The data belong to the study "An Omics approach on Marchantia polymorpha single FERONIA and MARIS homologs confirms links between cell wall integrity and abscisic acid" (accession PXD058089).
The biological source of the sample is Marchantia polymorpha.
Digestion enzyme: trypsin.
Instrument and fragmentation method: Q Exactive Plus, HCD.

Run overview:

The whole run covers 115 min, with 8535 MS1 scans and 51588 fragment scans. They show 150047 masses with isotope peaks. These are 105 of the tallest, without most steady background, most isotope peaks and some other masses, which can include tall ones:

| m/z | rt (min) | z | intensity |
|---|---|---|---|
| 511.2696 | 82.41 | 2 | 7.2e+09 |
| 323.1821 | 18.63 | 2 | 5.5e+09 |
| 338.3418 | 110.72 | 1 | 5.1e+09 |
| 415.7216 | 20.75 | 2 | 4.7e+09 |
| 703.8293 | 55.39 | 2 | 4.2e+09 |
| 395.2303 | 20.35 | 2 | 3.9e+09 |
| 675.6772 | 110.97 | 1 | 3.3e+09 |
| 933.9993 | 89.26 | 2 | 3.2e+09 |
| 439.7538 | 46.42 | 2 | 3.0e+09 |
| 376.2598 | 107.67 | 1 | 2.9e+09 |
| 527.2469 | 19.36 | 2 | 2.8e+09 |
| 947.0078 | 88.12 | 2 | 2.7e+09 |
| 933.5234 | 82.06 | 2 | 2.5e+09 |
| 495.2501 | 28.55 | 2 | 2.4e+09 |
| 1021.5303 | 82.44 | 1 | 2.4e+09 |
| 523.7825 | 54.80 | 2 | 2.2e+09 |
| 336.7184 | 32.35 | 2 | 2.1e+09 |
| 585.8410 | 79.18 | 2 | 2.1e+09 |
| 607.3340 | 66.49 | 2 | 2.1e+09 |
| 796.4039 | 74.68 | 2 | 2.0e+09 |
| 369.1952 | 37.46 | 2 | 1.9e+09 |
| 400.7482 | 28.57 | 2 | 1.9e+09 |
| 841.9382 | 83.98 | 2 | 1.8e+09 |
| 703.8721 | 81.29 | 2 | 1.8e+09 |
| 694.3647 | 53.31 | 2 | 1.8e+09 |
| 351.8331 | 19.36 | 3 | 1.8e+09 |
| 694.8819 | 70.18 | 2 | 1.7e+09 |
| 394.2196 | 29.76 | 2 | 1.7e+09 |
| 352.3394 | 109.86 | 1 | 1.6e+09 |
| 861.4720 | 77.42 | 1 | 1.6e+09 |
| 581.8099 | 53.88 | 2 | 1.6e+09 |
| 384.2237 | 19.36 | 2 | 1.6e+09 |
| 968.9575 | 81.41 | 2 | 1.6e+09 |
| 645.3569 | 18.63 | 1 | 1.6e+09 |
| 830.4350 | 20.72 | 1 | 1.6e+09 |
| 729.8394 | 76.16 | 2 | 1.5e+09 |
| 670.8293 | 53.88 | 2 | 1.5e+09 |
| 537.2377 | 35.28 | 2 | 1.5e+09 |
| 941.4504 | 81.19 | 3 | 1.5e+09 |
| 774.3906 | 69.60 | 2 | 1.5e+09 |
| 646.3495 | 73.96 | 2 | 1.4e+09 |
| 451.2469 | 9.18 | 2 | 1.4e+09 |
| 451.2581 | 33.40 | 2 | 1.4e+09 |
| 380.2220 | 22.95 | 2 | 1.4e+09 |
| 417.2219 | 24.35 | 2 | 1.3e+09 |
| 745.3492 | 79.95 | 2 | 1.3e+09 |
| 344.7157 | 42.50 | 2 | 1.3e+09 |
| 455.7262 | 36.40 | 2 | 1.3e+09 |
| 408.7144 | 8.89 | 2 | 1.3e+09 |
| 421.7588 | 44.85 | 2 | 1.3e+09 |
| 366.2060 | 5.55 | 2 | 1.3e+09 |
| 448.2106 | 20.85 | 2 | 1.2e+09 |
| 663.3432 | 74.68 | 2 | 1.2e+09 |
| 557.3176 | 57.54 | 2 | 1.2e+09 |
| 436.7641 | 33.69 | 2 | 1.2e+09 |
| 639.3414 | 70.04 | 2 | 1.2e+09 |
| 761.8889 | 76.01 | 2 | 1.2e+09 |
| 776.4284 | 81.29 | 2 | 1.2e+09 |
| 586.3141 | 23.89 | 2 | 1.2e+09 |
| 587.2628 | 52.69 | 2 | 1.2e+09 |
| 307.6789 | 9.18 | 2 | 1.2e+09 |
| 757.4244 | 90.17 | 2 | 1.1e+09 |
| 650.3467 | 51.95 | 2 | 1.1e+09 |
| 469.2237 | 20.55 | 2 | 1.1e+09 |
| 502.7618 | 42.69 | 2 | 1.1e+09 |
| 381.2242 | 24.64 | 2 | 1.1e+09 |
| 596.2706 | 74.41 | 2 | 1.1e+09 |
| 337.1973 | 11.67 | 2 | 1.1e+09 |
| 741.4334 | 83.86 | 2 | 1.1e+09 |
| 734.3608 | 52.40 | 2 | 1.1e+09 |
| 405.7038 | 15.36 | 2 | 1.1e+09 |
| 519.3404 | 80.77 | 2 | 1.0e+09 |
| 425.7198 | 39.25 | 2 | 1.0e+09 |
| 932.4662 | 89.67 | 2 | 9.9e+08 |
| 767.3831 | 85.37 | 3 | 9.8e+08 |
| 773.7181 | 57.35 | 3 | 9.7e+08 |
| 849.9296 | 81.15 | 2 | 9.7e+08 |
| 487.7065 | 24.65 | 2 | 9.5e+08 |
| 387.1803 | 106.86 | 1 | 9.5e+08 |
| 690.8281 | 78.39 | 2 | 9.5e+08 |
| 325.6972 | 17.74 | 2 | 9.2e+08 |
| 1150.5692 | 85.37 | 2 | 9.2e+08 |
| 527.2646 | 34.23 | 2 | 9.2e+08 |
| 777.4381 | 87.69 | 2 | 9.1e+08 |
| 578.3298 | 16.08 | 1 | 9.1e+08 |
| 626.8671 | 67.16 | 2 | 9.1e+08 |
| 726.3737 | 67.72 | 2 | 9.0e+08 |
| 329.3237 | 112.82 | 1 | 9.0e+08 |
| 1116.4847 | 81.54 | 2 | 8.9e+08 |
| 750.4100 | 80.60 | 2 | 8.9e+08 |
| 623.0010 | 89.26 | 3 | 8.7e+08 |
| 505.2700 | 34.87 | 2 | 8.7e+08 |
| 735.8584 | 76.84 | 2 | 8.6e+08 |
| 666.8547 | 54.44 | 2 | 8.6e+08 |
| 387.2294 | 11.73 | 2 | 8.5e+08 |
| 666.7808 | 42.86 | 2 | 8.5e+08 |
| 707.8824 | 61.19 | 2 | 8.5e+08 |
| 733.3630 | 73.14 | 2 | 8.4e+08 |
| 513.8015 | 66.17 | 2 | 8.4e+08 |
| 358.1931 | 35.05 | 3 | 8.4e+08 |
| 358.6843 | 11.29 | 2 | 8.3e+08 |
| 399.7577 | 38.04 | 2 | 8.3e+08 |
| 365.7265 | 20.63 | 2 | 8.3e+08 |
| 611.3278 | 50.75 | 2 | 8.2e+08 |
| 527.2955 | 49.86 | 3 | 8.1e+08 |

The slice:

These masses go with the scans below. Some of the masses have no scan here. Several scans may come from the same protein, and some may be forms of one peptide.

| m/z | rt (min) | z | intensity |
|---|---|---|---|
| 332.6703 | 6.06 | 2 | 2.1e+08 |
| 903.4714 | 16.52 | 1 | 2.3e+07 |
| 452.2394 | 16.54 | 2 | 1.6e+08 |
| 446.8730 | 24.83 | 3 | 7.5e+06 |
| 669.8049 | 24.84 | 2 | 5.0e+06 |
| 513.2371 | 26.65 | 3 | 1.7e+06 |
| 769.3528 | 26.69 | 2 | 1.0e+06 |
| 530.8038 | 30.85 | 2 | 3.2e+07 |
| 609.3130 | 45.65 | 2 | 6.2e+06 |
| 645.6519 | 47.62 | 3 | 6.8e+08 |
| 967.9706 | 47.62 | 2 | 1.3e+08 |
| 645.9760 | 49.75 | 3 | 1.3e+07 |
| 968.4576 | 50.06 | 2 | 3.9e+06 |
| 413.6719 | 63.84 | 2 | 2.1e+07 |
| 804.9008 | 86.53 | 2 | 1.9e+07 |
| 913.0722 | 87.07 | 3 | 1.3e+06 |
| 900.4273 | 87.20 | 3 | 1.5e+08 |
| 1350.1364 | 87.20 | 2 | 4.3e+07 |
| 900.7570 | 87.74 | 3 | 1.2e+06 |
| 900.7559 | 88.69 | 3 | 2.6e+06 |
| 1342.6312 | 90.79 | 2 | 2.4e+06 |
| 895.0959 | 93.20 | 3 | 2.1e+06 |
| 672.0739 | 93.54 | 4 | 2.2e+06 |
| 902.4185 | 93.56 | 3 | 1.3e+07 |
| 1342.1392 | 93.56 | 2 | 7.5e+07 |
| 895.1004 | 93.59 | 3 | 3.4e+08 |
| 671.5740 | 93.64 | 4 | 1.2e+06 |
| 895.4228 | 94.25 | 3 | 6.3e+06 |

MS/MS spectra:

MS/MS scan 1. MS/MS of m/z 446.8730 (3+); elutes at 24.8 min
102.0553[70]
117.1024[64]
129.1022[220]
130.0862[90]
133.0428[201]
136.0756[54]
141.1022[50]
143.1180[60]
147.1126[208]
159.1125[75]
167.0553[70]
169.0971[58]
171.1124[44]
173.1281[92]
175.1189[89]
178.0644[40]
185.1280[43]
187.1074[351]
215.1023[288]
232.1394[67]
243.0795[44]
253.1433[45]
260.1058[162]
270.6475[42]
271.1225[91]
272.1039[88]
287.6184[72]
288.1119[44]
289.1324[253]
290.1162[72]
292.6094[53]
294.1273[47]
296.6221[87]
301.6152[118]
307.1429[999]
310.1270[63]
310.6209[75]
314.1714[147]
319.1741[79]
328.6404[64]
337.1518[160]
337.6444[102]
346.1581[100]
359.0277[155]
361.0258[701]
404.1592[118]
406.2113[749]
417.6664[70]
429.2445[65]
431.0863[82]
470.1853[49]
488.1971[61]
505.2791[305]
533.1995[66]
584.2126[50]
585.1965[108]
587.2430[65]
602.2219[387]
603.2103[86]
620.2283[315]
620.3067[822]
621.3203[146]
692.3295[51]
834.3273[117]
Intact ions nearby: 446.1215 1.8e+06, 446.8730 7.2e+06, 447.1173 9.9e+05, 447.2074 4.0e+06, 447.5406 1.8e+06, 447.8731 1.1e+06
Assignment: C[Carbamidomethyl]KDESVDVVC[Carbamidomethyl]K - confident
Marked peaks: 307.1429 is y2; 620.3067 is y5; 406.2113 is y3; 602.2219 is b5-H2O; 187.1074 is int SV; 620.2283 is b5; 505.2791 is y4; 215.1023 is int VD; 289.1324 is b2; 129.1022 is y1-H2O; 147.1126 is y1; 133.0428 is a1; 260.1058 is int VC[Carbamidomethyl]; 314.1714 is int VDV; 301.6152 is b5-H2O 2+; 404.1592 is b3; 834.3273 is b7; 271.1225 is b2-H2O; 130.0862 is y1-NH3; 272.1039 is b2-NH3; 603.2103 is b5-NH3; 159.1125 is int SV-CO; 310.6209 is b5 2+; 290.1162 is y2-NH3; 102.0553 is imm(E); 417.6664 is b7 2+; 533.1995 is b4; 169.0971 is int SV-H2O; 253.1433 is y4 2+

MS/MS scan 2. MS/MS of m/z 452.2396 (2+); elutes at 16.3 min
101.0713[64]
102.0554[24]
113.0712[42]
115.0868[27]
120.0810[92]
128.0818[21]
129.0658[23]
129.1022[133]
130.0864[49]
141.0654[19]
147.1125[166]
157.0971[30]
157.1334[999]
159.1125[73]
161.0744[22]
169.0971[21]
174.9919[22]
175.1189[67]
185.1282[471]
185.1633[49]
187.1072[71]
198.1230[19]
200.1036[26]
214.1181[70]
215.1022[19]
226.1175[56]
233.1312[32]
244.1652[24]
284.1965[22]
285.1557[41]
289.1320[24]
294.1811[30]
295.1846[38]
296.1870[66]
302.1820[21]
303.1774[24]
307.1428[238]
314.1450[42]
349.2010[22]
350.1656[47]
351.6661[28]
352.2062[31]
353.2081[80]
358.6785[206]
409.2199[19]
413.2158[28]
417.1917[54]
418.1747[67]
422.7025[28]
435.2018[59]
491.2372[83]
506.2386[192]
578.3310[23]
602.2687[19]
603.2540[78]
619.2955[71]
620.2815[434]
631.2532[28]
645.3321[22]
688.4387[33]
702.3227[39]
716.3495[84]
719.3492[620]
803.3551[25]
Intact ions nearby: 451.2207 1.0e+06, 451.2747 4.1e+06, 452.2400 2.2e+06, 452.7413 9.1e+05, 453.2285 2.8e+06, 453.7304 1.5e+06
Assignment: AIVNAQC[Carbamidomethyl]K - confident
Marked peaks: 157.1334 is a2; 719.3492 is y6; 185.1282 is b2; 620.2815 is y5; 307.1428 is y2; 506.2386 is y4; 147.1125 is y1; 129.1022 is y1-H2O; 603.2540 is y5-NH3; 214.1181 is int VN; 418.1747 is y3-NH3; 101.0713 is imm(Q); 435.2018 is y3; 417.1917 is y3-H2O; 130.0864 is y1-NH3; 314.1450 is int NAQ; 285.1557 is int VNA; 702.3227 is y6-NH3; 351.6661 is y6-NH3 2+; 413.2158 is int VNAQ; 200.1036 is int AQ; 289.1320 is y2-H2O; 284.1965 is b3

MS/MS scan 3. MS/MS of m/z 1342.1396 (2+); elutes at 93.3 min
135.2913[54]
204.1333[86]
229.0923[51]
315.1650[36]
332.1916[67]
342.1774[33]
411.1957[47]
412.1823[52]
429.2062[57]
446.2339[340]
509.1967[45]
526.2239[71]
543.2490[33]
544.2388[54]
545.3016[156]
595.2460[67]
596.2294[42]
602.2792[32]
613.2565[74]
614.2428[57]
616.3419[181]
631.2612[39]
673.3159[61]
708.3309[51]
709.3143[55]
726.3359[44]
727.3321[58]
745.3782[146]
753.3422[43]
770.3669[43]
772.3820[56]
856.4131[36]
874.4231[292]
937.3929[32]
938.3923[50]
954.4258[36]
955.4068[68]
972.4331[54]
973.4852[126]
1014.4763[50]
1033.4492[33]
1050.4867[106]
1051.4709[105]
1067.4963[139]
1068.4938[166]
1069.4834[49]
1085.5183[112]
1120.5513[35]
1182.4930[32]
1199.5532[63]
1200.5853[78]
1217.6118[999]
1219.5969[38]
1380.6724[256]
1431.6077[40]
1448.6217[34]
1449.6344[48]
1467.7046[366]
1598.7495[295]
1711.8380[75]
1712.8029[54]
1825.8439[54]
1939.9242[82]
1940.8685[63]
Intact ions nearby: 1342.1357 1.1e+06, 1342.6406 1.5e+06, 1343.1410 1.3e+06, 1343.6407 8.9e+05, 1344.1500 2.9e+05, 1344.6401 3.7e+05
Assignment: ESVNNSLNNLMSYPFVEEAVNQGK - confident
Marked peaks: 1217.6118 is y11; 1467.7046 is y13; 446.2339 is y4; 1598.7495 is y14; 874.4231 is y8; 1380.6724 is y12; 616.3419 is y6; 1068.4938 is b10-NH3; 545.3016 is y5; 745.3782 is y7; 1067.4963 is b10-H2O; 973.4852 is y9; 1085.5183 is b10; 204.1333 is y2; 1939.9242 is y17; 1200.5853 is y11-NH3; 1711.8380 is y15; 613.2565 is b6-H2O; 526.2239 is b5-H2O; 955.4068 is b9-NH3; 332.1916 is y3; 1199.5532 is b11-NH3; 673.3159 is int PFVEEA; 727.3321 is b7-NH3; 614.2428 is b6-NH3; 429.2062 is y4-NH3; 972.4331 is b9; 1825.8439 is y16; 544.2388 is b5; 412.1823 is b4-H2O; 229.0923 is int NN; 1449.6344 is b13-NH3; 726.3359 is b7-H2O; 631.2612 is b6; 954.4258 is b9-H2O; 315.1650 is y3-NH3; 856.4131 is y15 2+; 1120.5513 is y10; 1448.6217 is b13-H2O; 342.1774 is int LNN; 602.2792 is int PFVEE

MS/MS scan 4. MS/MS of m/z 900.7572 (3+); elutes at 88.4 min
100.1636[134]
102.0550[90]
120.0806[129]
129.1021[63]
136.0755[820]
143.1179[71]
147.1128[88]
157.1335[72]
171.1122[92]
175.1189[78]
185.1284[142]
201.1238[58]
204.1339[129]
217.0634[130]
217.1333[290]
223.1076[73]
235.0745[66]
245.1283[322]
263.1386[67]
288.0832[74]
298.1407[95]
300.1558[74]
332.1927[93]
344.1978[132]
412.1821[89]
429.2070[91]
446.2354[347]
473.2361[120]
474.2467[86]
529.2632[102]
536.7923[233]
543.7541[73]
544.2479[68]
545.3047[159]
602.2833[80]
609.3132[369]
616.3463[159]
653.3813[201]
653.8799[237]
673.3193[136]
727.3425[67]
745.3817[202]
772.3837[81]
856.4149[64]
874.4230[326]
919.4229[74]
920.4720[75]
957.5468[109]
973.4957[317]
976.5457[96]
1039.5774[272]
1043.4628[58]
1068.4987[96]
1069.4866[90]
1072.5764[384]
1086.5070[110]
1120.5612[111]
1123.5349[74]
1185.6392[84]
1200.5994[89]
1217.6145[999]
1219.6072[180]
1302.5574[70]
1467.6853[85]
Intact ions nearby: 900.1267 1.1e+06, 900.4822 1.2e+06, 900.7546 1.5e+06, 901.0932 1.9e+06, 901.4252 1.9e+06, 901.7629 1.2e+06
Assignment: ESVNNSLN[Deamidated]NLM[Oxidation]SYPFVEEAVNQGK - possible; alternatively ESVNN[Deamidated]SLNNLM[Oxidation]SYPFVEEAVNQGK - unlikely; alternatively ESVNNSLNN[Deamidated]LM[Oxidation]SYPFVEEAVNQGK - unlikely
The site of the modification is ambiguous.
Marked peaks, assuming the first: 1217.6145 is y11; 136.0755 is imm(Y); 609.3132 is y11 2+; 446.2354 is y4; 874.4230 is y8; 245.1283 is int PF; 973.4957 is y9; 217.1333 is int PF-CO; 745.3817 is y7; 545.3047 is y5; 616.3463 is y6; 673.3193 is int PFVEEA; 344.1978 is int PFV; 217.0634 is int M[Oxidation]S-H2O; 204.1339 is y2; 120.0806 is imm(F); 473.2361 is int PFVE; 1120.5612 is y10; 1086.5070 is b10; 1068.4987 is b10-H2O; 298.1407 is b3-H2O; 332.1927 is y3; 171.1122 is int AV; 429.2070 is y4-NH3; 102.0550 is a1; 1069.4866 is b10-NH3; 412.1821 is b4-H2O; 1200.5994 is y11-NH3; 147.1128 is y1; 602.2833 is int PFVEE; 300.1558 is int EAV; 143.1179 is int AV-CO; 1302.5574 is b12-H2O; 235.0745 is int M[Oxidation]S; 856.4149 is y8-H2O; 129.1021 is y1-H2O; 201.1238 is int SL

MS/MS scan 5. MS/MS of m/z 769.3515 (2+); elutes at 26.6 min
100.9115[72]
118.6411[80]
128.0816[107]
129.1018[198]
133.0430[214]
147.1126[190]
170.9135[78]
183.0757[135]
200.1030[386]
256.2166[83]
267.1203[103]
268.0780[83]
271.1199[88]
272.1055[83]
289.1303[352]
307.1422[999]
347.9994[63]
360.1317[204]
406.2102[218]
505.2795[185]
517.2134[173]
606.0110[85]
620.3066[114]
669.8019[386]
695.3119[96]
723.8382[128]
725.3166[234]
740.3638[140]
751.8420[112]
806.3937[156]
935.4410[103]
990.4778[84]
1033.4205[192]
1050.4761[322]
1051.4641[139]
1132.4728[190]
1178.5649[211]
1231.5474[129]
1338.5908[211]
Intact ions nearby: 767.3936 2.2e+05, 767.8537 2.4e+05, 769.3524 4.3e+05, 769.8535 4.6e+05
Against scan 1, this peptide measures about 199.09 Da heavier. The peaks in common include scan 1's y1, y2, y3, y4 and y5. Shifted by that mass, divided by the ion's charge: that scan's b7 to 1033.4205 (b9 here), b7 2+ to 517.2134 (b9 2+ here).
Assignment: AQC[Carbamidomethyl]KDESVDVVC[Carbamidomethyl]K - confident
Marked peaks: 307.1422 is y2; 669.8019 is y11 2+; 200.1030 is b2; 289.1303 is y2-H2O; 1050.4761 is y9; 725.3166 is y12-NH3 2+; 406.2102 is y3; 133.0430 is imm(C(cam)); 1178.5649 is y10; 1338.5908 is y11; 360.1317 is b3; 129.1018 is y1-H2O; 1033.4205 is b9; 1132.4728 is b10; 147.1126 is y1; 505.2795 is y4; 517.2134 is b9 2+; 806.3937 is y7; 183.0757 is b2-NH3; 1231.5474 is b11; 620.3066 is y5; 935.4410 is y8

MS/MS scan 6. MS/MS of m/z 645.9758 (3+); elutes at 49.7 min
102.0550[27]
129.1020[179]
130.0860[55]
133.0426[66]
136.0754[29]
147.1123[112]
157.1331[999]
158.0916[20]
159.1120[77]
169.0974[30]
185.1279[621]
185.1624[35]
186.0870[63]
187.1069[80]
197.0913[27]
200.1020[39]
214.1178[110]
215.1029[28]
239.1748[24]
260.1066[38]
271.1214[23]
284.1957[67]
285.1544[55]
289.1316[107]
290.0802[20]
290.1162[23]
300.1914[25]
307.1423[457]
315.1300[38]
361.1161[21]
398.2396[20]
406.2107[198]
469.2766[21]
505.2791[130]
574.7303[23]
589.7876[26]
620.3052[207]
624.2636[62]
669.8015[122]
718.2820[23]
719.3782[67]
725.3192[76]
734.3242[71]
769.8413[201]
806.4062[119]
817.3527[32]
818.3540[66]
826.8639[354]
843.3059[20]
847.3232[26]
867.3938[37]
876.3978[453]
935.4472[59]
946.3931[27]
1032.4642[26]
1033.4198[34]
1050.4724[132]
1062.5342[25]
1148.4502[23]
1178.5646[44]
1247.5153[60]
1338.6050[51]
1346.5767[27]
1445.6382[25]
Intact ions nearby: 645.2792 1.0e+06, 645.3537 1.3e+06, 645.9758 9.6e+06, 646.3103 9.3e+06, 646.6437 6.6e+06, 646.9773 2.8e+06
Against scan 5, this peptide measures about 398.22 Da heavier. Shared peaks include scan 5's y4, y5, y7, y8, y9, y10, y11 and y11 2+.
Assignment: AIVNAQ[Deamidated]C[Carbamidomethyl]KDESVDVVC[Carbamidomethyl]K - confident
Marked peaks: 157.1331 is a2; 185.1279 is b2; 307.1423 is y2; 876.3978 is y15 2+; 826.8639 is y14 2+; 620.3052 is y5; 769.8413 is y13 2+; 406.2107 is y3; 129.1020 is y1-H2O; 1050.4724 is y9; 505.2791 is y4; 669.8015 is y11 2+; 806.4062 is y7; 147.1123 is y1; 214.1178 is int VN; 289.1316 is y2-H2O; 187.1069 is int SV; 159.1120 is int SV-CO; 725.3192 is y12-H2O 2+; 734.3242 is y12 2+; 284.1957 is b3; 719.3782 is y6; 133.0426 is imm(C(cam)); 818.3540 is y14-NH3 2+; 186.0870 is int NA; 935.4472 is y8; 285.1544 is int VNA; 130.0860 is y1-NH3; 1338.6050 is y11; 1178.5646 is y10; 315.1300 is int NAQ[Deamidated]; 260.1066 is int VC[Carbamidomethyl]; 867.3938 is y15-H2O 2+; 169.0974 is int SV-H2O; 215.1029 is int VD; 102.0550 is imm(E); 589.7876 is y10 2+; 1032.4642 is y9-H2O; 290.1162 is y2-NH3; 361.1161 is int AQ[Deamidated]C[Carbamidomethyl]; 469.2766 is b5; 158.0916 is int NA-CO; 290.0802 is int Q[Deamidated]C[Carbamidomethyl]; 398.2396 is b4

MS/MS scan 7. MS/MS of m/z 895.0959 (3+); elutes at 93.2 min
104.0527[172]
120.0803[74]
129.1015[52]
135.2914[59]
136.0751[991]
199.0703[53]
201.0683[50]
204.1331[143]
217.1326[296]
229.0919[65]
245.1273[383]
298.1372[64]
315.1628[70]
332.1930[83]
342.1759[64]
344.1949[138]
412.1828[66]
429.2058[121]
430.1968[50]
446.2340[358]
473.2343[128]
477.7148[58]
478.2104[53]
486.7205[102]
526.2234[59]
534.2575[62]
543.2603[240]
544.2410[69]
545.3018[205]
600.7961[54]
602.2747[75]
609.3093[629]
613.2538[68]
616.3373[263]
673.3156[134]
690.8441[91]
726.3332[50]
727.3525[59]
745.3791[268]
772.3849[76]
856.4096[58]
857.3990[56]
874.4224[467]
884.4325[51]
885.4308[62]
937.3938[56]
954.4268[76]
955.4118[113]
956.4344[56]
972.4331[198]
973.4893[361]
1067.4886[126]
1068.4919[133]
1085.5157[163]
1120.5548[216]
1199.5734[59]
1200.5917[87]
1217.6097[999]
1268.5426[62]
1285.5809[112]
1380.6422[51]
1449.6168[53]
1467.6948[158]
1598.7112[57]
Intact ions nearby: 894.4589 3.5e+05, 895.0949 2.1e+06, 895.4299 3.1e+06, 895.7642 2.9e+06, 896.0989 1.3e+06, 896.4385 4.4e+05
The same neutral mass as scan 3, in a different charge state and at about the same time. The peaks in common include scan 3's y6, y7, y8, y9, y10, y11, y13 and y15 2+.
Assignment: ESVNNSLNNLMSYPFVEEAVNQGK - confident
Marked peaks: 1217.6097 is y11; 136.0751 is imm(Y); 609.3093 is y11 2+; 874.4224 is y8; 245.1273 is int PF; 973.4893 is y9; 446.2340 is y4; 217.1326 is int PF-CO; 745.3791 is y7; 616.3373 is y6; 1120.5548 is y10; 545.3018 is y5; 972.4331 is b9; 104.0527 is imm(M); 1085.5157 is b10; 1467.6948 is y13; 204.1331 is y2; 344.1949 is int PFV; 673.3156 is int PFVEEA; 1068.4919 is b10-NH3; 473.2343 is int PFVE; 429.2058 is y4-NH3; 955.4118 is b9-NH3; 1285.5809 is b12-H2O; 690.8441 is y12 2+; 1200.5917 is y11-NH3; 332.1930 is y3; 954.4268 is b9-H2O; 602.2747 is int PFVEE; 120.0803 is imm(F); 315.1628 is y3-NH3; 613.2538 is b6-H2O; 412.1828 is b4-H2O; 229.0919 is int NN; 298.1372 is b3-H2O; 342.1759 is int LNN; 526.2234 is b5-H2O; 856.4096 is y15 2+; 857.3990 is y8-NH3; 600.7961 is y11-NH3 2+; 199.0703 is b2-H2O; 1449.6168 is b13-NH3; 129.1015 is y1-H2O; 726.3332 is b7-H2O

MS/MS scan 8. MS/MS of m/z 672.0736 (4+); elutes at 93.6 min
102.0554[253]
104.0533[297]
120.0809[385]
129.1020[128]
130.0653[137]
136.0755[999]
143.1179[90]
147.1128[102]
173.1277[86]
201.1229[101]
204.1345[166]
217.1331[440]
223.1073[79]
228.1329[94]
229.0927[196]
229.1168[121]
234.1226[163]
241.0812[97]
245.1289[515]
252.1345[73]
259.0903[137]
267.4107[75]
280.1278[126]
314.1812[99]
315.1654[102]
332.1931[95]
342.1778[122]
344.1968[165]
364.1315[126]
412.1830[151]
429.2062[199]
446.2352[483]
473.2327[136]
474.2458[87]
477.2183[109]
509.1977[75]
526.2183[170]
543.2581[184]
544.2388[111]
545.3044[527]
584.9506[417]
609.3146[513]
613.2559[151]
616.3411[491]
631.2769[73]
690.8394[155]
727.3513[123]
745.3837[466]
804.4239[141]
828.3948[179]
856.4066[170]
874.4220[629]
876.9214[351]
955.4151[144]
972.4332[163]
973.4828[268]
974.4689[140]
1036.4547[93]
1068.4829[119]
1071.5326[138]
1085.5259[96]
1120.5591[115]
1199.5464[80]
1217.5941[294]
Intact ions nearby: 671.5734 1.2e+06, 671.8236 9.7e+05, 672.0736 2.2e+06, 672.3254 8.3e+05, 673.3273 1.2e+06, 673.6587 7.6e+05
Assignment: ESVNNSLNNLMSYPFVEEAVNQGK with an M+2 precursor - confident
Marked peaks: 136.0755 is imm(Y); 874.4220 is y8; 545.3044 is y5; 245.1289 is int PF; 609.3146 is y11 2+; 616.3411 is y6; 446.2352 is y4; 745.3837 is y7; 217.1331 is int PF-CO; 120.0809 is imm(F); 104.0533 is imm(M); 1217.5941 is y11; 973.4828 is y9; 102.0554 is a1; 429.2062 is y4-NH3; 229.0927 is int NN; 526.2183 is b5-H2O; 856.4066 is y15 2+; 204.1345 is y2; 344.1968 is int PFV; 972.4332 is b9; 690.8394 is y12 2+; 613.2559 is b6-H2O; 412.1830 is b4-H2O; 955.4151 is b9-NH3; 259.0903 is int EE; 129.1020 is y1-H2O; 342.1778 is int LNN; 229.1168 is int VE; 1068.4829 is b10-NH3; 1120.5591 is y10; 544.2388 is b5; 315.1654 is y3-NH3; 147.1128 is y1; 201.1229 is int SL; 314.1812 is y3-H2O; 241.0812 is int EE-H2O; 1085.5259 is b10; 332.1931 is y3; 228.1329 is int LN; 173.1277 is int SL-CO; 1199.5464 is b11-NH3; 631.2769 is b6

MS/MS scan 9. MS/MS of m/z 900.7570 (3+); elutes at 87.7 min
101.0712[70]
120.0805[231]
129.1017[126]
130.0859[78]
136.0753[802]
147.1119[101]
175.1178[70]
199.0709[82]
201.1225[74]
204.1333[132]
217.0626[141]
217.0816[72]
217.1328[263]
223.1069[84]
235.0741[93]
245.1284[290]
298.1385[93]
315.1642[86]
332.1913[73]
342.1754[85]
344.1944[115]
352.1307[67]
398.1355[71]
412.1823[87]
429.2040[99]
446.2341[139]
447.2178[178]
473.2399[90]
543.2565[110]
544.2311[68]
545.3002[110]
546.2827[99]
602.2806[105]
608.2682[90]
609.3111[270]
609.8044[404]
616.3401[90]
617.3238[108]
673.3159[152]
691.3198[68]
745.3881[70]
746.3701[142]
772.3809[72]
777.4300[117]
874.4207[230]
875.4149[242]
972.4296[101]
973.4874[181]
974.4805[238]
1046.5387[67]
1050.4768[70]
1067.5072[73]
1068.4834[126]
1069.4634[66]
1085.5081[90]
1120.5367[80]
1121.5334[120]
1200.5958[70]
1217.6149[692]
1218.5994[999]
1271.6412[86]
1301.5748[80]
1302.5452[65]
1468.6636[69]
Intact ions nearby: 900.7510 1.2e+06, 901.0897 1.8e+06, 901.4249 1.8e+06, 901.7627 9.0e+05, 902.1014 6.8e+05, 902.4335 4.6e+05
Assignment: ESVNNSLNNLM[Oxidation]SYPFVEEAVN[Deamidated]QGK - possible; alternatively ESVNNSLNNLM[Oxidation]SYPFVEEAVNQGK with an M+1 precursor - unlikely
The extra dalton could be deamidation or an isotope peak.
Marked peaks, assuming the first: 1218.5994 is y11; 136.0753 is imm(Y); 609.8044 is y11 2+; 245.1284 is int PF; 217.1328 is int PF-CO; 875.4149 is y8; 974.4805 is y9; 120.0805 is imm(F); 447.2178 is y4; 673.3159 is int PFVEEA; 746.3701 is y7; 217.0626 is int M[Oxidation]S-H2O; 204.1333 is y2; 1068.4834 is b10-NH3; 129.1017 is y1-H2O; 1121.5334 is y10; 344.1944 is int PFV; 617.3238 is y6; 602.2806 is int PFVEE; 147.1119 is y1; 972.4296 is b9; 429.2040 is y8-H2O 2+; 546.2827 is y5; 235.0741 is int M[Oxidation]S; 298.1385 is b3-H2O; 1085.5081 is b10; 473.2399 is int PFVE; 412.1823 is b4-H2O; 315.1642 is y3-NH3; 342.1754 is int LNN; 199.0709 is b2-H2O; 1301.5748 is b12-H2O; 130.0859 is y1-NH3; 201.1225 is int SL; 1067.5072 is b10-H2O; 332.1913 is y3; 217.0816 is b2; 398.1355 is int M[Oxidation]SY; 1200.5958 is y11-H2O; 101.0712 is imm(Q); 544.2311 is b5; 1302.5452 is b12-NH3

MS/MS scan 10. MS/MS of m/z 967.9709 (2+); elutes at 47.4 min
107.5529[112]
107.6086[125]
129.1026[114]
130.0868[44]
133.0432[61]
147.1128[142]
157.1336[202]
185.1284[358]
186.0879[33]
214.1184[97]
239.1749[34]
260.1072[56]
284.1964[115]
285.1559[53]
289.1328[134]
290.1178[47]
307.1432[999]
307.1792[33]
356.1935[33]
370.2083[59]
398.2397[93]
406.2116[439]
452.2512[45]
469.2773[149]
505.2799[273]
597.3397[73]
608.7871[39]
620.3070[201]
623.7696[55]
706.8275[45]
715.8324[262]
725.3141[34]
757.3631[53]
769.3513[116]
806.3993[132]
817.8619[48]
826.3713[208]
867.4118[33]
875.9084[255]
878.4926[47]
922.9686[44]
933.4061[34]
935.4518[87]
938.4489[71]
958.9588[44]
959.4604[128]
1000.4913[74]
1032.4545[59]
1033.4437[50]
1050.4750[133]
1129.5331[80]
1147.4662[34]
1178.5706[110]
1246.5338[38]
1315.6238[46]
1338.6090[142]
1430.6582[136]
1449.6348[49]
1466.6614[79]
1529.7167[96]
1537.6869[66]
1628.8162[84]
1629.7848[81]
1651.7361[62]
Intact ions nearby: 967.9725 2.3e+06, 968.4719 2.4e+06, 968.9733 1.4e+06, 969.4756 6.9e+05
Relative to scan 6, this peptide measures about 0.98 Da lighter. The peaks in common include scan 6's y3, y4, y5, y7, y8, y9, y10 and y11. Shifted by that mass, divided by the ion's charge: that scan's y13 2+ to 769.3513, y14 2+ to 826.3713, y15 2+ to 875.9084.
Assignment: AIVNAQC[Carbamidomethyl]KDESVDVVC[Carbamidomethyl]K - confident
Marked peaks: 307.1432 is y2; 406.2116 is y3; 185.1284 is b2; 505.2799 is y4; 715.8324 is b13 2+; 875.9084 is y15 2+; 826.3713 is y14 2+; 157.1336 is a2; 620.3070 is y5; 469.2773 is b5; 147.1128 is y1; 1338.6090 is y11; 1430.6582 is b13; 289.1328 is y2-H2O; 1050.4750 is y9; 806.3993 is y7; 959.4604 is precursor-NH3 2+; 769.3513 is y13 2+; 284.1964 is b3; 129.1026 is y1-H2O; 1178.5706 is y10; 214.1184 is int VN; 1529.7167 is b14; 398.2397 is b4; 935.4518 is y8; 1129.5331 is b10; 1466.6614 is y12; 1000.4913 is b9; 597.3397 is b6; 1537.6869 is y13; 1651.7361 is y14; 133.0432 is imm(C(cam)); 1032.4545 is y9-H2O; 260.1072 is int VC[Carbamidomethyl]; 285.1559 is int VNA; 757.3631 is b7; 1033.4437 is y9-NH3; 1449.6348 is y12-NH3; 817.8619 is y14-NH3 2+; 290.1178 is y2-NH3; 1315.6238 is b12; 452.2512 is b5-NH3; 706.8275 is b13-H2O 2+; 130.0868 is y1-NH3; 958.9588 is precursor-H2O 2+; 608.7871 is b11 2+; 725.3141 is y12-NH3 2+; 186.0879 is int NA

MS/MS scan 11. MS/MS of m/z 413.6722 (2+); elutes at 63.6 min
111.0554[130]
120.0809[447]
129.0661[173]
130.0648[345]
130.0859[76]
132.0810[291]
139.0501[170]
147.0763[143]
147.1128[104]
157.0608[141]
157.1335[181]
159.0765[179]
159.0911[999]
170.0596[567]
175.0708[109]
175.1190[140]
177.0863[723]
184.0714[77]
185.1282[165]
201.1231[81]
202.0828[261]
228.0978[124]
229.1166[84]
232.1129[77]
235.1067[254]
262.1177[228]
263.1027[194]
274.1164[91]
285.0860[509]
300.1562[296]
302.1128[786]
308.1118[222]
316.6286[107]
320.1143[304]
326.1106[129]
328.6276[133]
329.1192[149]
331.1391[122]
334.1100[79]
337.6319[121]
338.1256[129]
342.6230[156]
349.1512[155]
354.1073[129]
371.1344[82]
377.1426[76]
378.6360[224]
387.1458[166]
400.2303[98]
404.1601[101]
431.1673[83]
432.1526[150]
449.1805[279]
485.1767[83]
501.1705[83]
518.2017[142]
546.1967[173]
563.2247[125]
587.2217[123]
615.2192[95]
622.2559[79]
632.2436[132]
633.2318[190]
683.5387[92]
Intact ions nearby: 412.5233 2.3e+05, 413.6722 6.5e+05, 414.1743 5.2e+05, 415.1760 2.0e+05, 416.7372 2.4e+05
Assignment: WDFNSSA - possible
Marked peaks: 159.0911 is imm(W); 302.1128 is b2; 177.0863 is y2; 120.0809 is imm(F); 449.1805 is b3; 633.2318 is b5-NH3; 159.0765 is y2-H2O; 546.1967 is b4-NH3; 349.1512 is int FNS; 632.2436 is b5-H2O; 563.2247 is b4; 331.1391 is int FNS-H2O; 274.1164 is a2; 431.1673 is b3-H2O; 622.2559 is y6-H2O; 377.1426 is int DFN

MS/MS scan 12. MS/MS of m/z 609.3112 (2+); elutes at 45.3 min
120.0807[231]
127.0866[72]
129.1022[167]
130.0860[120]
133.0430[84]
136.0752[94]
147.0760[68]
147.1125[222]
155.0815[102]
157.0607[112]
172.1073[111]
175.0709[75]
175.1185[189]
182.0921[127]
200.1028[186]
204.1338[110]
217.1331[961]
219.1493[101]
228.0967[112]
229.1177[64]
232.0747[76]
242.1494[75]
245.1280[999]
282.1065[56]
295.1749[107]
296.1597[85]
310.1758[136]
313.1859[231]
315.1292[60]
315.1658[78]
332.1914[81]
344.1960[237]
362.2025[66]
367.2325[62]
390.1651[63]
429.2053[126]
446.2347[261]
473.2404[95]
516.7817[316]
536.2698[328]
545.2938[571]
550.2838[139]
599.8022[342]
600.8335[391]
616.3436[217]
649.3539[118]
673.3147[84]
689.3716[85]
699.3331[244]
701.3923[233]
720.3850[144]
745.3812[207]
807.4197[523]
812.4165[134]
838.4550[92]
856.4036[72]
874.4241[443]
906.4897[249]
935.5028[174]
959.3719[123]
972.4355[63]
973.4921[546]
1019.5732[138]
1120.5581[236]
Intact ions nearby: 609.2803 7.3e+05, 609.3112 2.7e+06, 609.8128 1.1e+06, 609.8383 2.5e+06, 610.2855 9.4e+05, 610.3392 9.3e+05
Relative to scan 3, the neutral mass is about 1465.66 Da lighter. Shared peaks include that scan's y2, y3, y4, y6, y7, y8, y9 and y10.
Assignment: PFVEEAVNQGK - confident
Marked peaks: 245.1280 is b2; 217.1331 is a2; 973.4921 is y9; 874.4241 is y8; 446.2347 is y4; 344.1960 is b3; 1120.5581 is y10; 120.0807 is imm(F); 147.1125 is y1; 616.3436 is y6; 745.3812 is y7; 129.1022 is y1-H2O; 429.2053 is y4-NH3; 130.0860 is y1-NH3; 204.1338 is y2; 473.2404 is b4; 673.3147 is b6; 332.1914 is y3; 315.1658 is y3-NH3; 229.1177 is int VE

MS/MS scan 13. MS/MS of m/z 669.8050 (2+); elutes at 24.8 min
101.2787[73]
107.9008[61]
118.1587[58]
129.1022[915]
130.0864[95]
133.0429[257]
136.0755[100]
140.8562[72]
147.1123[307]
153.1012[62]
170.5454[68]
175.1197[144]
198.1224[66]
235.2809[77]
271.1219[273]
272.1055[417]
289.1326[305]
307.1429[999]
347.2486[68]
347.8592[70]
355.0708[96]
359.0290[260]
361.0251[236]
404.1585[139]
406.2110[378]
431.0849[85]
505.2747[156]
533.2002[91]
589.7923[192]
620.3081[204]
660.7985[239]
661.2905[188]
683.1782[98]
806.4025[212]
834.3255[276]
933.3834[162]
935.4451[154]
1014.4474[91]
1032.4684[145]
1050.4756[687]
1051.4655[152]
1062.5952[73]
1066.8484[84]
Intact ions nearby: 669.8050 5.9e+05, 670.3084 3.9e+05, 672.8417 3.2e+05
The same neutral mass as scan 1, at another charge and at about the same time. The peaks in common include scan 1's b3, b4, b7, y1, y2, y3, y4 and y5.
Assignment: C[Carbamidomethyl]KDESVDVVC[Carbamidomethyl]K - confident
Marked peaks: 307.1429 is y2; 129.1022 is y1-H2O; 1050.4756 is y9; 272.1055 is b2-NH3; 406.2110 is y3; 147.1123 is y1; 289.1326 is b2; 834.3255 is b7; 271.1219 is b2-H2O; 133.0429 is a1; 660.7985 is precursor-H2O 2+; 806.4025 is y7; 620.3081 is y5; 589.7923 is y10 2+; 661.2905 is precursor-NH3 2+; 933.3834 is b8; 505.2747 is y4; 935.4451 is y8; 1032.4684 is b9; 404.1585 is b3; 130.0864 is y1-NH3; 533.2002 is b4; 1014.4474 is b9-H2O

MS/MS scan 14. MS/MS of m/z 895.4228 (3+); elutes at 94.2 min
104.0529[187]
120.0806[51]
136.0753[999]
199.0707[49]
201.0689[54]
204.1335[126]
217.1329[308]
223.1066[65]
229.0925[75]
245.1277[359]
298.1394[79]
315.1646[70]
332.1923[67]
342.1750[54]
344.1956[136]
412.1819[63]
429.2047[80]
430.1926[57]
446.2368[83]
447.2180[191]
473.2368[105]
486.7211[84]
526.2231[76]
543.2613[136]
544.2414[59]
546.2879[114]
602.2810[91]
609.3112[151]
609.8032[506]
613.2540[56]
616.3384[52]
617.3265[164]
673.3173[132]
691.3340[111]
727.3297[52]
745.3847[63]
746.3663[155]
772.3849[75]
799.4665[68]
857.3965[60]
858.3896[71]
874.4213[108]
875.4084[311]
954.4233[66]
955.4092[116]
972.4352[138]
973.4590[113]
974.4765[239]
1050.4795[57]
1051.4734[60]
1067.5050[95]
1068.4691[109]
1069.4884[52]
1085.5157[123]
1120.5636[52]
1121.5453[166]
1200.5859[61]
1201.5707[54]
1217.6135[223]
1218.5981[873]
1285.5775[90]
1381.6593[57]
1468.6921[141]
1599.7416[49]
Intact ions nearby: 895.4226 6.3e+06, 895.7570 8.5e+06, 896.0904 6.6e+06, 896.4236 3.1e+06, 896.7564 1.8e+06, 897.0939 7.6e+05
Compared with scan 7, the neutral mass is about 0.98 Da heavier. Recurring here: that scan's b9, b10, y2 and y3. Moved by the same mass: that scan's y4 to 447.2180, y5 to 546.2879, y6 to 617.3265, y7 to 746.3663, y8 to 875.4084.
Assignment: ESVNNSLNNLMSYPFVEEAVN[Deamidated]QGK - probable
Marked peaks: 136.0753 is imm(Y); 1218.5981 is y11; 609.8032 is y11 2+; 245.1277 is int PF; 875.4084 is y8; 217.1329 is int PF-CO; 974.4765 is y9; 447.2180 is y4; 104.0529 is imm(M); 1121.5453 is y10; 617.3265 is y6; 746.3663 is y7; 1468.6921 is y13; 972.4352 is b9; 344.1956 is int PFV; 673.3173 is int PFVEEA; 204.1335 is y2; 1085.5157 is b10; 955.4092 is b9-NH3; 546.2879 is y5; 691.3340 is y12 2+; 473.2368 is int PFVE; 1067.5050 is b10-H2O; 602.2810 is int PFVEE; 1285.5775 is b12-H2O; 429.2047 is y8-H2O 2+; 298.1394 is b3-H2O; 526.2231 is b5-H2O; 229.0925 is int NN; 858.3896 is b8; 315.1646 is y3-NH3; 332.1923 is y3; 954.4233 is b9-H2O; 412.1819 is b4-H2O; 1200.5859 is y11-H2O; 857.3965 is y8-H2O; 430.1926 is b4; 1381.6593 is y12; 613.2540 is b6-H2O; 1201.5707 is y11-NH3; 342.1750 is int LNN; 727.3297 is b7-NH3; 120.0806 is imm(F); 199.0707 is b2-H2O; 1599.7416 is y14

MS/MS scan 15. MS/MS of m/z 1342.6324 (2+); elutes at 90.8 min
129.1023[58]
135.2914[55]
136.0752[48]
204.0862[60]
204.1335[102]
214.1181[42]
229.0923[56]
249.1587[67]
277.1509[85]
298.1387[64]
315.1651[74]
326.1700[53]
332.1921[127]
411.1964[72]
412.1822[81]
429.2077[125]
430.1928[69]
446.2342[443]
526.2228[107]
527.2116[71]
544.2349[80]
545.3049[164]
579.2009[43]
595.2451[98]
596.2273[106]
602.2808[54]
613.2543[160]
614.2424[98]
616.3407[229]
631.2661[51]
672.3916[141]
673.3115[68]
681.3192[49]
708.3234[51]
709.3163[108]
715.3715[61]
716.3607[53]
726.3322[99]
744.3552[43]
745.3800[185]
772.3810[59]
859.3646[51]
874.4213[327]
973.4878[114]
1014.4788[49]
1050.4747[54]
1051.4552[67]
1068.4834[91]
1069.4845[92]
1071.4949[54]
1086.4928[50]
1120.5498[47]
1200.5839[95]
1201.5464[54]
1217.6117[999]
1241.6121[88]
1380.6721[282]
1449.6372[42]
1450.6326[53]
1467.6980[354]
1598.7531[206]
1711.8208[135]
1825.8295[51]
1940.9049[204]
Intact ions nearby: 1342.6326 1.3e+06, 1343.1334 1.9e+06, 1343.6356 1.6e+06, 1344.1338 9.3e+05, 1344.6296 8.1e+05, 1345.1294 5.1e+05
Same neutral mass as scan 14, in a different charge state, but 3 min earlier. A modification may sit on another residue here, which would move the fragments between the two sites. Shared peaks include that scan's b4, y2 and y3.
Assignment: ESVNNSLN[Deamidated]NLMSYPFVEEAVNQGK - likely; alternatively ESVNNSLNN[Deamidated]LMSYPFVEEAVNQGK - unlikely
The site of the modification is ambiguous.
Marked peaks, assuming the first: 1217.6117 is y11; 446.2342 is y4; 1467.6980 is y13; 874.4213 is y8; 1380.6721 is y12; 616.3407 is y6; 1598.7531 is y14; 1940.9049 is y17; 745.3800 is y7; 545.3049 is y5; 613.2543 is b6-H2O; 1711.8208 is y15; 332.1921 is y3; 429.2077 is y4-NH3; 973.4878 is y9; 526.2228 is b5-H2O; 204.1335 is y2; 726.3322 is b7-H2O; 614.2424 is b6-NH3; 1200.5839 is y11-NH3; 1069.4845 is b10-NH3; 1068.4834 is b10-H2O; 412.1822 is b4-H2O; 544.2349 is b5; 315.1651 is y3-NH3; 527.2116 is b5-NH3; 430.1928 is b4; 298.1387 is b3-H2O; 129.1023 is y1-H2O; 229.0923 is int NN; 602.2808 is int PFVEE; 1450.6326 is b13-NH3; 859.3646 is b8; 631.2661 is b6; 1086.4928 is b10; 136.0752 is imm(Y); 1120.5498 is y10; 744.3552 is b7; 214.1181 is int VN; 1449.6372 is b13-H2O

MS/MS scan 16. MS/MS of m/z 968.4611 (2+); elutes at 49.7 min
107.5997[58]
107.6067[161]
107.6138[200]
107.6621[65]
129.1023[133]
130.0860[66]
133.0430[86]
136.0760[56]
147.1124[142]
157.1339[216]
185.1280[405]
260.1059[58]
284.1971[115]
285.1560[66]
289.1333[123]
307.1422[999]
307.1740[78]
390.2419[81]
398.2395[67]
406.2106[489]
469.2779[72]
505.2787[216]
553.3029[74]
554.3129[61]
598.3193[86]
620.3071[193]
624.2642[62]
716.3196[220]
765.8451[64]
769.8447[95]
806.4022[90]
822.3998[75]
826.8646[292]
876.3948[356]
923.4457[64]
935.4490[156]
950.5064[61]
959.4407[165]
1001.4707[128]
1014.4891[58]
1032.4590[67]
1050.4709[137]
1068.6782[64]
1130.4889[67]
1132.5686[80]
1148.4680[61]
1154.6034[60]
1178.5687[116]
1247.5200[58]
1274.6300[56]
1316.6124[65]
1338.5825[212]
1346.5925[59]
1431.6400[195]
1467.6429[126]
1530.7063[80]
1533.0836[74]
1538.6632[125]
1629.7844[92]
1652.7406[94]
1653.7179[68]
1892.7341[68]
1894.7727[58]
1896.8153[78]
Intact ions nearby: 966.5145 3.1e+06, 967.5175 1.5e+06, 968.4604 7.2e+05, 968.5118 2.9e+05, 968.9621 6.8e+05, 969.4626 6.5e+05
Same neutral mass as scan 6, in a different charge state and at about the same time. The peaks in common include scan 6's y5, y7, y8, y9, y10, y13 2+, y14 2+ and y15 2+.
Assignment: AIVNAQ[Deamidated]C[Carbamidomethyl]KDESVDVVC[Carbamidomethyl]K - confident
Marked peaks: 307.1422 is y2; 406.2106 is y3; 185.1280 is b2; 876.3948 is y15 2+; 826.8646 is y14 2+; 716.3196 is b13 2+; 505.2787 is y4; 157.1339 is a2; 1431.6400 is b13; 620.3071 is y5; 935.4490 is y8; 147.1124 is y1; 1050.4709 is y9; 129.1023 is y1-H2O; 1001.4707 is b9; 1467.6429 is y12; 1538.6632 is y13; 289.1333 is y2-H2O; 1178.5687 is y10; 284.1971 is b3; 769.8447 is y13 2+; 1652.7406 is y14; 1629.7844 is b15; 806.4022 is y7; 598.3193 is b6; 133.0430 is imm(C(cam)); 1530.7063 is b14; 469.2779 is b5; 398.2395 is b4; 1032.4590 is y9-H2O; 130.0860 is y1-NH3; 285.1560 is int VNA; 1316.6124 is b12; 260.1059 is int VC[Carbamidomethyl]

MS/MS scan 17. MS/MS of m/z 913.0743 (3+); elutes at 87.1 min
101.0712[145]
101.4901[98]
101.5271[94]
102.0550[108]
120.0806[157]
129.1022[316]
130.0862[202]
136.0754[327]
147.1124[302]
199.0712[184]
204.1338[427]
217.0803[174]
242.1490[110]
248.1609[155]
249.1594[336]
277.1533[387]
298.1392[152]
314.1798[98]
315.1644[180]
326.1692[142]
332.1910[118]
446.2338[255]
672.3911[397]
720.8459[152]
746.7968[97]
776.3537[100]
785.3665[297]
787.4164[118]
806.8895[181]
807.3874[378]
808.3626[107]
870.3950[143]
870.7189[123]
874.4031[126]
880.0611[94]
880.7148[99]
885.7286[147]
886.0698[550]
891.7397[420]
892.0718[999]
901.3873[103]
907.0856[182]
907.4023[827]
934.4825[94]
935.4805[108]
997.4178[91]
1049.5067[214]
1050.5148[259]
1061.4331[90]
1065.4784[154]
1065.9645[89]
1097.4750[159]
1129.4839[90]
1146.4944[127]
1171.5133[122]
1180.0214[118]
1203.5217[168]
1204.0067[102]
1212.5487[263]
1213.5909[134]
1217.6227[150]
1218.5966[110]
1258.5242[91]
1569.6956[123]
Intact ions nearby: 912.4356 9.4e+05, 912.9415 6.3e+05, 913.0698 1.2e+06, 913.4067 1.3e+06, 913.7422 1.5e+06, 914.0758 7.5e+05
Assignment: ESVNNSLNNLM[Oxidation]SYPFVEEAVNQGK, carrying a calcium ion in place of two protons (+37.947 Da) at an undetermined site - possible
Marked peaks: 892.0718 is precursor-CH4SO 3+ iso1; 907.4023 is precursor-NH3 3+; 204.1338 is y2; 891.7397 is precursor-CH4SO 3+; 136.0754 is imm(Y); 129.1022 is y1-H2O; 147.1124 is y1; 446.2338 is y4; 130.0862 is y1-NH3; 199.0712 is b2-H2O; 315.1644 is y3-NH3; 217.0803 is b2; 1097.4750 is y19 2+; 120.0806 is imm(F); 298.1392 is b3-H2O; 101.0712 is imm(Q); 332.1910 is y3; 102.0550 is a1; 314.1798 is y3-H2O; 997.4178 is y17 2+

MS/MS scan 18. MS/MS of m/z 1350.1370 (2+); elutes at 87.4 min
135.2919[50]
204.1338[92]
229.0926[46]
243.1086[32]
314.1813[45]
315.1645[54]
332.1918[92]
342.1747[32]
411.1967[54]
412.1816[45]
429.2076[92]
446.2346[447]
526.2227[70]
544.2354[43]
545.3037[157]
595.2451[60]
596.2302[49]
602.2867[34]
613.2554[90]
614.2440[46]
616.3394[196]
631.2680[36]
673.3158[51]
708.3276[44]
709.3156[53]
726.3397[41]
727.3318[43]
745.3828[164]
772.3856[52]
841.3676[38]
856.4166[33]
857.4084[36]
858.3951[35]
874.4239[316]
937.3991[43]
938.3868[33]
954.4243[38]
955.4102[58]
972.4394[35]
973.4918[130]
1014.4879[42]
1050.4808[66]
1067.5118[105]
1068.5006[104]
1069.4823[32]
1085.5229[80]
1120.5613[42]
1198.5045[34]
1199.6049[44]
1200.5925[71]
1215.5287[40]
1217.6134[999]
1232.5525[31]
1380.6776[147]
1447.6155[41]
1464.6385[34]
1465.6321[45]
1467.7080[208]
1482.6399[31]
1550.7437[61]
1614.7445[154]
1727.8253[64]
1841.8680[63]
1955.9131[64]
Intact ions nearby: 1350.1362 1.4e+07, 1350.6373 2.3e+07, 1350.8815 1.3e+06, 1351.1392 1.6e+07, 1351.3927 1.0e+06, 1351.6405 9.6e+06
Relative to scan 7, this peptide measures about 15.99 Da heavier. The peaks in common include that scan's y5, y6, y7, y8, y9, y10, y11 and y13.
Assignment: ESVNNSLNNLM[Oxidation]SYPFVEEAVNQGK - confident
Marked peaks: 1217.6134 is y11; 446.2346 is y4; 874.4239 is y8; 1467.7080 is y13; 616.3394 is y6; 745.3828 is y7; 545.3037 is y5; 1614.7445 is y14; 1380.6776 is y12; 973.4918 is y9; 1067.5118 is b10-H2O; 1068.5006 is b10-NH3; 204.1338 is y2; 332.1918 is y3; 429.2076 is y4-NH3; 613.2554 is b6-H2O; 1085.5229 is b10; 1200.5925 is y11-NH3; 526.2227 is b5-H2O; 1727.8253 is y15; 1955.9131 is y17; 1841.8680 is y16; 1550.7437 is y14-CH4SO; 955.4102 is b9-NH3; 315.1645 is y3-NH3; 673.3158 is int PFVEEA; 229.0926 is int NN; 614.2440 is b6-NH3; 314.1813 is y3-H2O; 412.1816 is b4-H2O; 1465.6321 is b13-NH3; 1199.6049 is y11-H2O; 544.2354 is b5; 1120.5613 is y10; 726.3397 is b7-H2O; 1215.5287 is b11-NH3; 841.3676 is b8-NH3; 954.4243 is b9-H2O; 631.2680 is b6; 972.4394 is b9; 858.3951 is b8; 1464.6385 is b13-H2O; 856.4166 is y8-H2O; 342.1747 is int LNN; 243.1086 is int NQ; 1482.6399 is b13; 1232.5525 is b11

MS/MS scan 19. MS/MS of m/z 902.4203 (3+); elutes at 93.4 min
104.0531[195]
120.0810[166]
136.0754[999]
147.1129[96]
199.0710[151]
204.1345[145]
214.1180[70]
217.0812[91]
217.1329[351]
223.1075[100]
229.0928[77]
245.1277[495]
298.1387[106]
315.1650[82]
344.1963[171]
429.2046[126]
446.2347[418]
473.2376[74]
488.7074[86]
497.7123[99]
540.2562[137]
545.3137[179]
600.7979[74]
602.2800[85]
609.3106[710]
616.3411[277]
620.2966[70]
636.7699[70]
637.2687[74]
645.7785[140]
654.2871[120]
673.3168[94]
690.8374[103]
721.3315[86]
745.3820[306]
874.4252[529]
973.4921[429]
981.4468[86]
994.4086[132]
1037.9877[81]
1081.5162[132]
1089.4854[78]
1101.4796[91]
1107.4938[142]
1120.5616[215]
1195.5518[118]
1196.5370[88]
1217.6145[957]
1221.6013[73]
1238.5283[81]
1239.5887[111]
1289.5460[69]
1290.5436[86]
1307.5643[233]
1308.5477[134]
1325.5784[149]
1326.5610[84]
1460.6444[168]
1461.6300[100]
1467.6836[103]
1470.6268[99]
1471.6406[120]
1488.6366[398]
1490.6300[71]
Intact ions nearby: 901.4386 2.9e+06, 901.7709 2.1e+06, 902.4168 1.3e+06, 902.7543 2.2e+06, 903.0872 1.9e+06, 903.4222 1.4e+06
Assignment: unknown

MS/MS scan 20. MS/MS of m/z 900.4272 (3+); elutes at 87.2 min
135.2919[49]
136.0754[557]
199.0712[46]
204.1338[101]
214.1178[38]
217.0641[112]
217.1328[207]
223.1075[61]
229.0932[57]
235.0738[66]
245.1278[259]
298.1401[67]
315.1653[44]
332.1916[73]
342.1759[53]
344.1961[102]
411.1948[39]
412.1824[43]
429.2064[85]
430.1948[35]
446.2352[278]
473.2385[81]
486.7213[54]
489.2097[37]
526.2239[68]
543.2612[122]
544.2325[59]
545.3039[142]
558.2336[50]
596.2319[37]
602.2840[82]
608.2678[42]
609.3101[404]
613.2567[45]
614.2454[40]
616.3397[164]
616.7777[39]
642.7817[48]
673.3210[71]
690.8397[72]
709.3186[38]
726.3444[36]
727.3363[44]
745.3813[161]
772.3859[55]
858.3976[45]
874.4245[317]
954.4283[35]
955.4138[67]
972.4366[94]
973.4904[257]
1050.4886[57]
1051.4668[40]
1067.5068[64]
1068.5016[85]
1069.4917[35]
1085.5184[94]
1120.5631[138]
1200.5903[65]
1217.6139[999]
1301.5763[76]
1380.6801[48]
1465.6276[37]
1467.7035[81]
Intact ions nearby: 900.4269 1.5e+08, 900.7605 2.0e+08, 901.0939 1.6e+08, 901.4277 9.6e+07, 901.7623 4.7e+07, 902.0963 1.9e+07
Same neutral mass as scan 18, at another charge and at about the same time. Recurring here: scan 18's y6, y7, y8, y9, y10, y11, y12 and y13.
Assignment: ESVNNSLNNLM[Oxidation]SYPFVEEAVNQGK - confident
Marked peaks: 1217.6139 is y11; 136.0754 is imm(Y); 609.3101 is y11 2+; 874.4245 is y8; 446.2352 is y4; 245.1278 is int PF; 973.4904 is y9; 217.1328 is int PF-CO; 616.3397 is y6; 745.3813 is y7; 545.3039 is y5; 1120.5631 is y10; 217.0641 is int M[Oxidation]S-H2O; 344.1961 is int PFV; 204.1338 is y2; 972.4366 is b9; 1085.5184 is b10; 1068.5016 is b10-NH3; 429.2064 is y4-NH3; 602.2840 is int PFVEE; 1467.7035 is y13; 473.2385 is int PFVE; 1301.5763 is b12-H2O; 332.1916 is y3; 690.8397 is y12 2+; 673.3210 is int PFVEEA; 526.2239 is b5-H2O; 298.1401 is b3-H2O; 955.4138 is b9-NH3; 235.0738 is int M[Oxidation]S; 1200.5903 is y11-NH3; 1067.5068 is b10-H2O; 544.2325 is b5; 229.0932 is int NN; 342.1759 is int LNN; 1380.6801 is y12; 199.0712 is b2-H2O; 613.2567 is b6-H2O; 858.3976 is b8; 315.1653 is y3-NH3; 412.1824 is b4-H2O; 614.2454 is b6-NH3; 214.1178 is int VN; 489.2097 is int NNLM[Oxidation]; 1465.6276 is b13-NH3; 726.3444 is b7-H2O; 954.4283 is b9-H2O; 430.1948 is b4

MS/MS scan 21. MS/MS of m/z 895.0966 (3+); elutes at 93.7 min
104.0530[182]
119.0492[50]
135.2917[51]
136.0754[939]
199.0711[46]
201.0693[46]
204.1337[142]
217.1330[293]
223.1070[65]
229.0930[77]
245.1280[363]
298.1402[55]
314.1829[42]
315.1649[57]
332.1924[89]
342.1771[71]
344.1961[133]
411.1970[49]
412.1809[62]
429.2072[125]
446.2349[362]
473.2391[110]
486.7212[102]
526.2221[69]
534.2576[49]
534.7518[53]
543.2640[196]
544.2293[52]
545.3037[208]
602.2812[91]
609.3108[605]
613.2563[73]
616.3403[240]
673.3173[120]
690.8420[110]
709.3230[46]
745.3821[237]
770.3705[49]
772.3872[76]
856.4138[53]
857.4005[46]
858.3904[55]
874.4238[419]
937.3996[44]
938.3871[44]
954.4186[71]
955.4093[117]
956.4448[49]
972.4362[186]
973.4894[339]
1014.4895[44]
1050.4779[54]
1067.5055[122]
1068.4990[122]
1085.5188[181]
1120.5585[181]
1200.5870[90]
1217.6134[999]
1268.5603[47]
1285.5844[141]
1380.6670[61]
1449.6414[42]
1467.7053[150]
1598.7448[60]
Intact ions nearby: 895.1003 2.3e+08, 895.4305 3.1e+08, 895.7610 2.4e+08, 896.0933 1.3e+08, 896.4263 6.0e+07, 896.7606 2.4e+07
The same precursor as scan 7. Shared peaks include scan 7's y8, y9, y10, y11, y11 2+, y12 2+, y13 and y15 2+.
Assignment: ESVNNSLNNLMSYPFVEEAVNQGK - confident
Marked peaks: 1217.6134 is y11; 136.0754 is imm(Y); 609.3108 is y11 2+; 874.4238 is y8; 245.1280 is int PF; 446.2349 is y4; 973.4894 is y9; 217.1330 is int PF-CO; 616.3403 is y6; 745.3821 is y7; 545.3037 is y5; 972.4362 is b9; 104.0530 is imm(M); 1085.5188 is b10; 1120.5585 is y10; 1467.7053 is y13; 204.1337 is y2; 1285.5844 is b12-H2O; 344.1961 is int PFV; 429.2072 is y4-NH3; 1068.4990 is b10-NH3; 1067.5055 is b10-H2O; 673.3173 is int PFVEEA; 955.4093 is b9-NH3; 690.8420 is y12 2+; 473.2391 is int PFVE; 602.2812 is int PFVEE; 1200.5870 is y11-NH3; 332.1924 is y3; 229.0930 is int NN; 613.2563 is b6-H2O; 954.4186 is b9-H2O; 342.1771 is int LNN; 526.2221 is b5-H2O; 412.1809 is b4-H2O; 1380.6670 is y12; 1598.7448 is y14; 315.1649 is y3-NH3; 858.3904 is b8; 298.1402 is b3-H2O; 856.4138 is y15 2+; 544.2293 is b5; 199.0711 is b2-H2O; 857.4005 is y8-NH3; 314.1829 is y3-H2O

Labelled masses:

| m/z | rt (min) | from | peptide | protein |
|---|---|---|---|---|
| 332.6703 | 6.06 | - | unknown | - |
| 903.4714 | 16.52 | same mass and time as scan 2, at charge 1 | AIVNAQC[Carbamidomethyl]K | Carbonic anhydrase (A0AAF6BPH0) |
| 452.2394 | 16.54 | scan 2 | AIVNAQC[Carbamidomethyl]K | Carbonic anhydrase (A0AAF6BPH0) |
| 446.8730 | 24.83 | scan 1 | C[Carbamidomethyl]KDESVDVVC[Carbamidomethyl]K | Carbonic anhydrase (A0AAF6BPH0) |
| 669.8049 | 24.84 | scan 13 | C[Carbamidomethyl]KDESVDVVC[Carbamidomethyl]K | Carbonic anhydrase (A0AAF6BPH0) |
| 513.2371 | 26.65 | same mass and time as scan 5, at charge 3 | AQC[Carbamidomethyl]KDESVDVVC[Carbamidomethyl]K | Carbonic anhydrase (A0AAF6BPH0) |
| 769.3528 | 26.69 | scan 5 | AQC[Carbamidomethyl]KDESVDVVC[Carbamidomethyl]K | Carbonic anhydrase (A0AAF6BPH0) |
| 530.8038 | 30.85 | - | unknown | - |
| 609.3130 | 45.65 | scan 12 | PFVEEAVNQGK | Carbonic anhydrase (A0AAF6BPH0) |
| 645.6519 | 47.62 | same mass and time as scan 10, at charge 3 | AIVNAQC[Carbamidomethyl]KDESVDVVC[Carbamidomethyl]K | Carbonic anhydrase (A0AAF6BPH0) |
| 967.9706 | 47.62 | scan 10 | AIVNAQC[Carbamidomethyl]KDESVDVVC[Carbamidomethyl]K | Carbonic anhydrase (A0AAF6BPH0) |
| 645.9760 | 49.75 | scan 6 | AIVNAQ[Deamidated]C[Carbamidomethyl]KDESVDVVC[Carbamidomethyl]K | Carbonic anhydrase (A0AAF6BPH0) |
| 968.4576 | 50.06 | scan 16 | AIVNAQ[Deamidated]C[Carbamidomethyl]KDESVDVVC[Carbamidomethyl]K | Carbonic anhydrase (A0AAF6BPH0) |
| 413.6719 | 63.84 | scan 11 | WDFNSSA (only a guess) | Carbonic anhydrase (A0AAF6BPH0), if the peptide is right |
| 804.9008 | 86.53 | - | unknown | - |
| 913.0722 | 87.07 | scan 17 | ESVNNSLNNLM[Oxidation]SYPFVEEAVNQGK + a calcium ion in place of two protons (+37.947 Da) (site open) (only a guess) | Carbonic anhydrase (A0AAF6BPH0), if the peptide is right |
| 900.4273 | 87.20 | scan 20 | ESVNNSLNNLM[Oxidation]SYPFVEEAVNQGK | Carbonic anhydrase (A0AAF6BPH0) |
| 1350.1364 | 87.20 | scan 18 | ESVNNSLNNLM[Oxidation]SYPFVEEAVNQGK | Carbonic anhydrase (A0AAF6BPH0) |
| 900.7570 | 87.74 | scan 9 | ESVNNSLNNLM[Oxidation]SYPFVEEAVN[Deamidated]QGK (uncertain) | Carbonic anhydrase (A0AAF6BPH0) |
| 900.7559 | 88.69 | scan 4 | ESVNNSLN[Deamidated]NLM[Oxidation]SYPFVEEAVNQGK (site uncertain) | Carbonic anhydrase (A0AAF6BPH0) |
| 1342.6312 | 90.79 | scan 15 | ESVNNSLN[Deamidated]NLMSYPFVEEAVNQGK (site uncertain) | Carbonic anhydrase (A0AAF6BPH0) |
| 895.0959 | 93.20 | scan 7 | ESVNNSLNNLMSYPFVEEAVNQGK | Carbonic anhydrase (A0AAF6BPH0) |
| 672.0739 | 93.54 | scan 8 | ESVNNSLNNLMSYPFVEEAVNQGK with an M+2 precursor | Carbonic anhydrase (A0AAF6BPH0) |
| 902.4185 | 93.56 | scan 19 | unknown | - |
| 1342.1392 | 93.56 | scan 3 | ESVNNSLNNLMSYPFVEEAVNQGK | Carbonic anhydrase (A0AAF6BPH0) |
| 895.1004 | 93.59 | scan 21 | ESVNNSLNNLMSYPFVEEAVNQGK | Carbonic anhydrase (A0AAF6BPH0) |
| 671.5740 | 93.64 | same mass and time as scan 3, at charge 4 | ESVNNSLNNLMSYPFVEEAVNQGK | Carbonic anhydrase (A0AAF6BPH0) |
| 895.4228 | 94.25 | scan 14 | ESVNNSLNNLMSYPFVEEAVN[Deamidated]QGK | Carbonic anhydrase (A0AAF6BPH0) |

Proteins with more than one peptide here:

- Scans 1, 2, 3, 4, 5, 6, 7, 8, 9, 10, 12, 13, 14, 15, 16, 18, 20 and 21: 6 peptides of Carbonic anhydrase (Mp_6g07320, A0AAF6BPH0). These scans cover residues 186-202 and 207-230 of its 254 residues. Scans 11 and 17 may belong here too.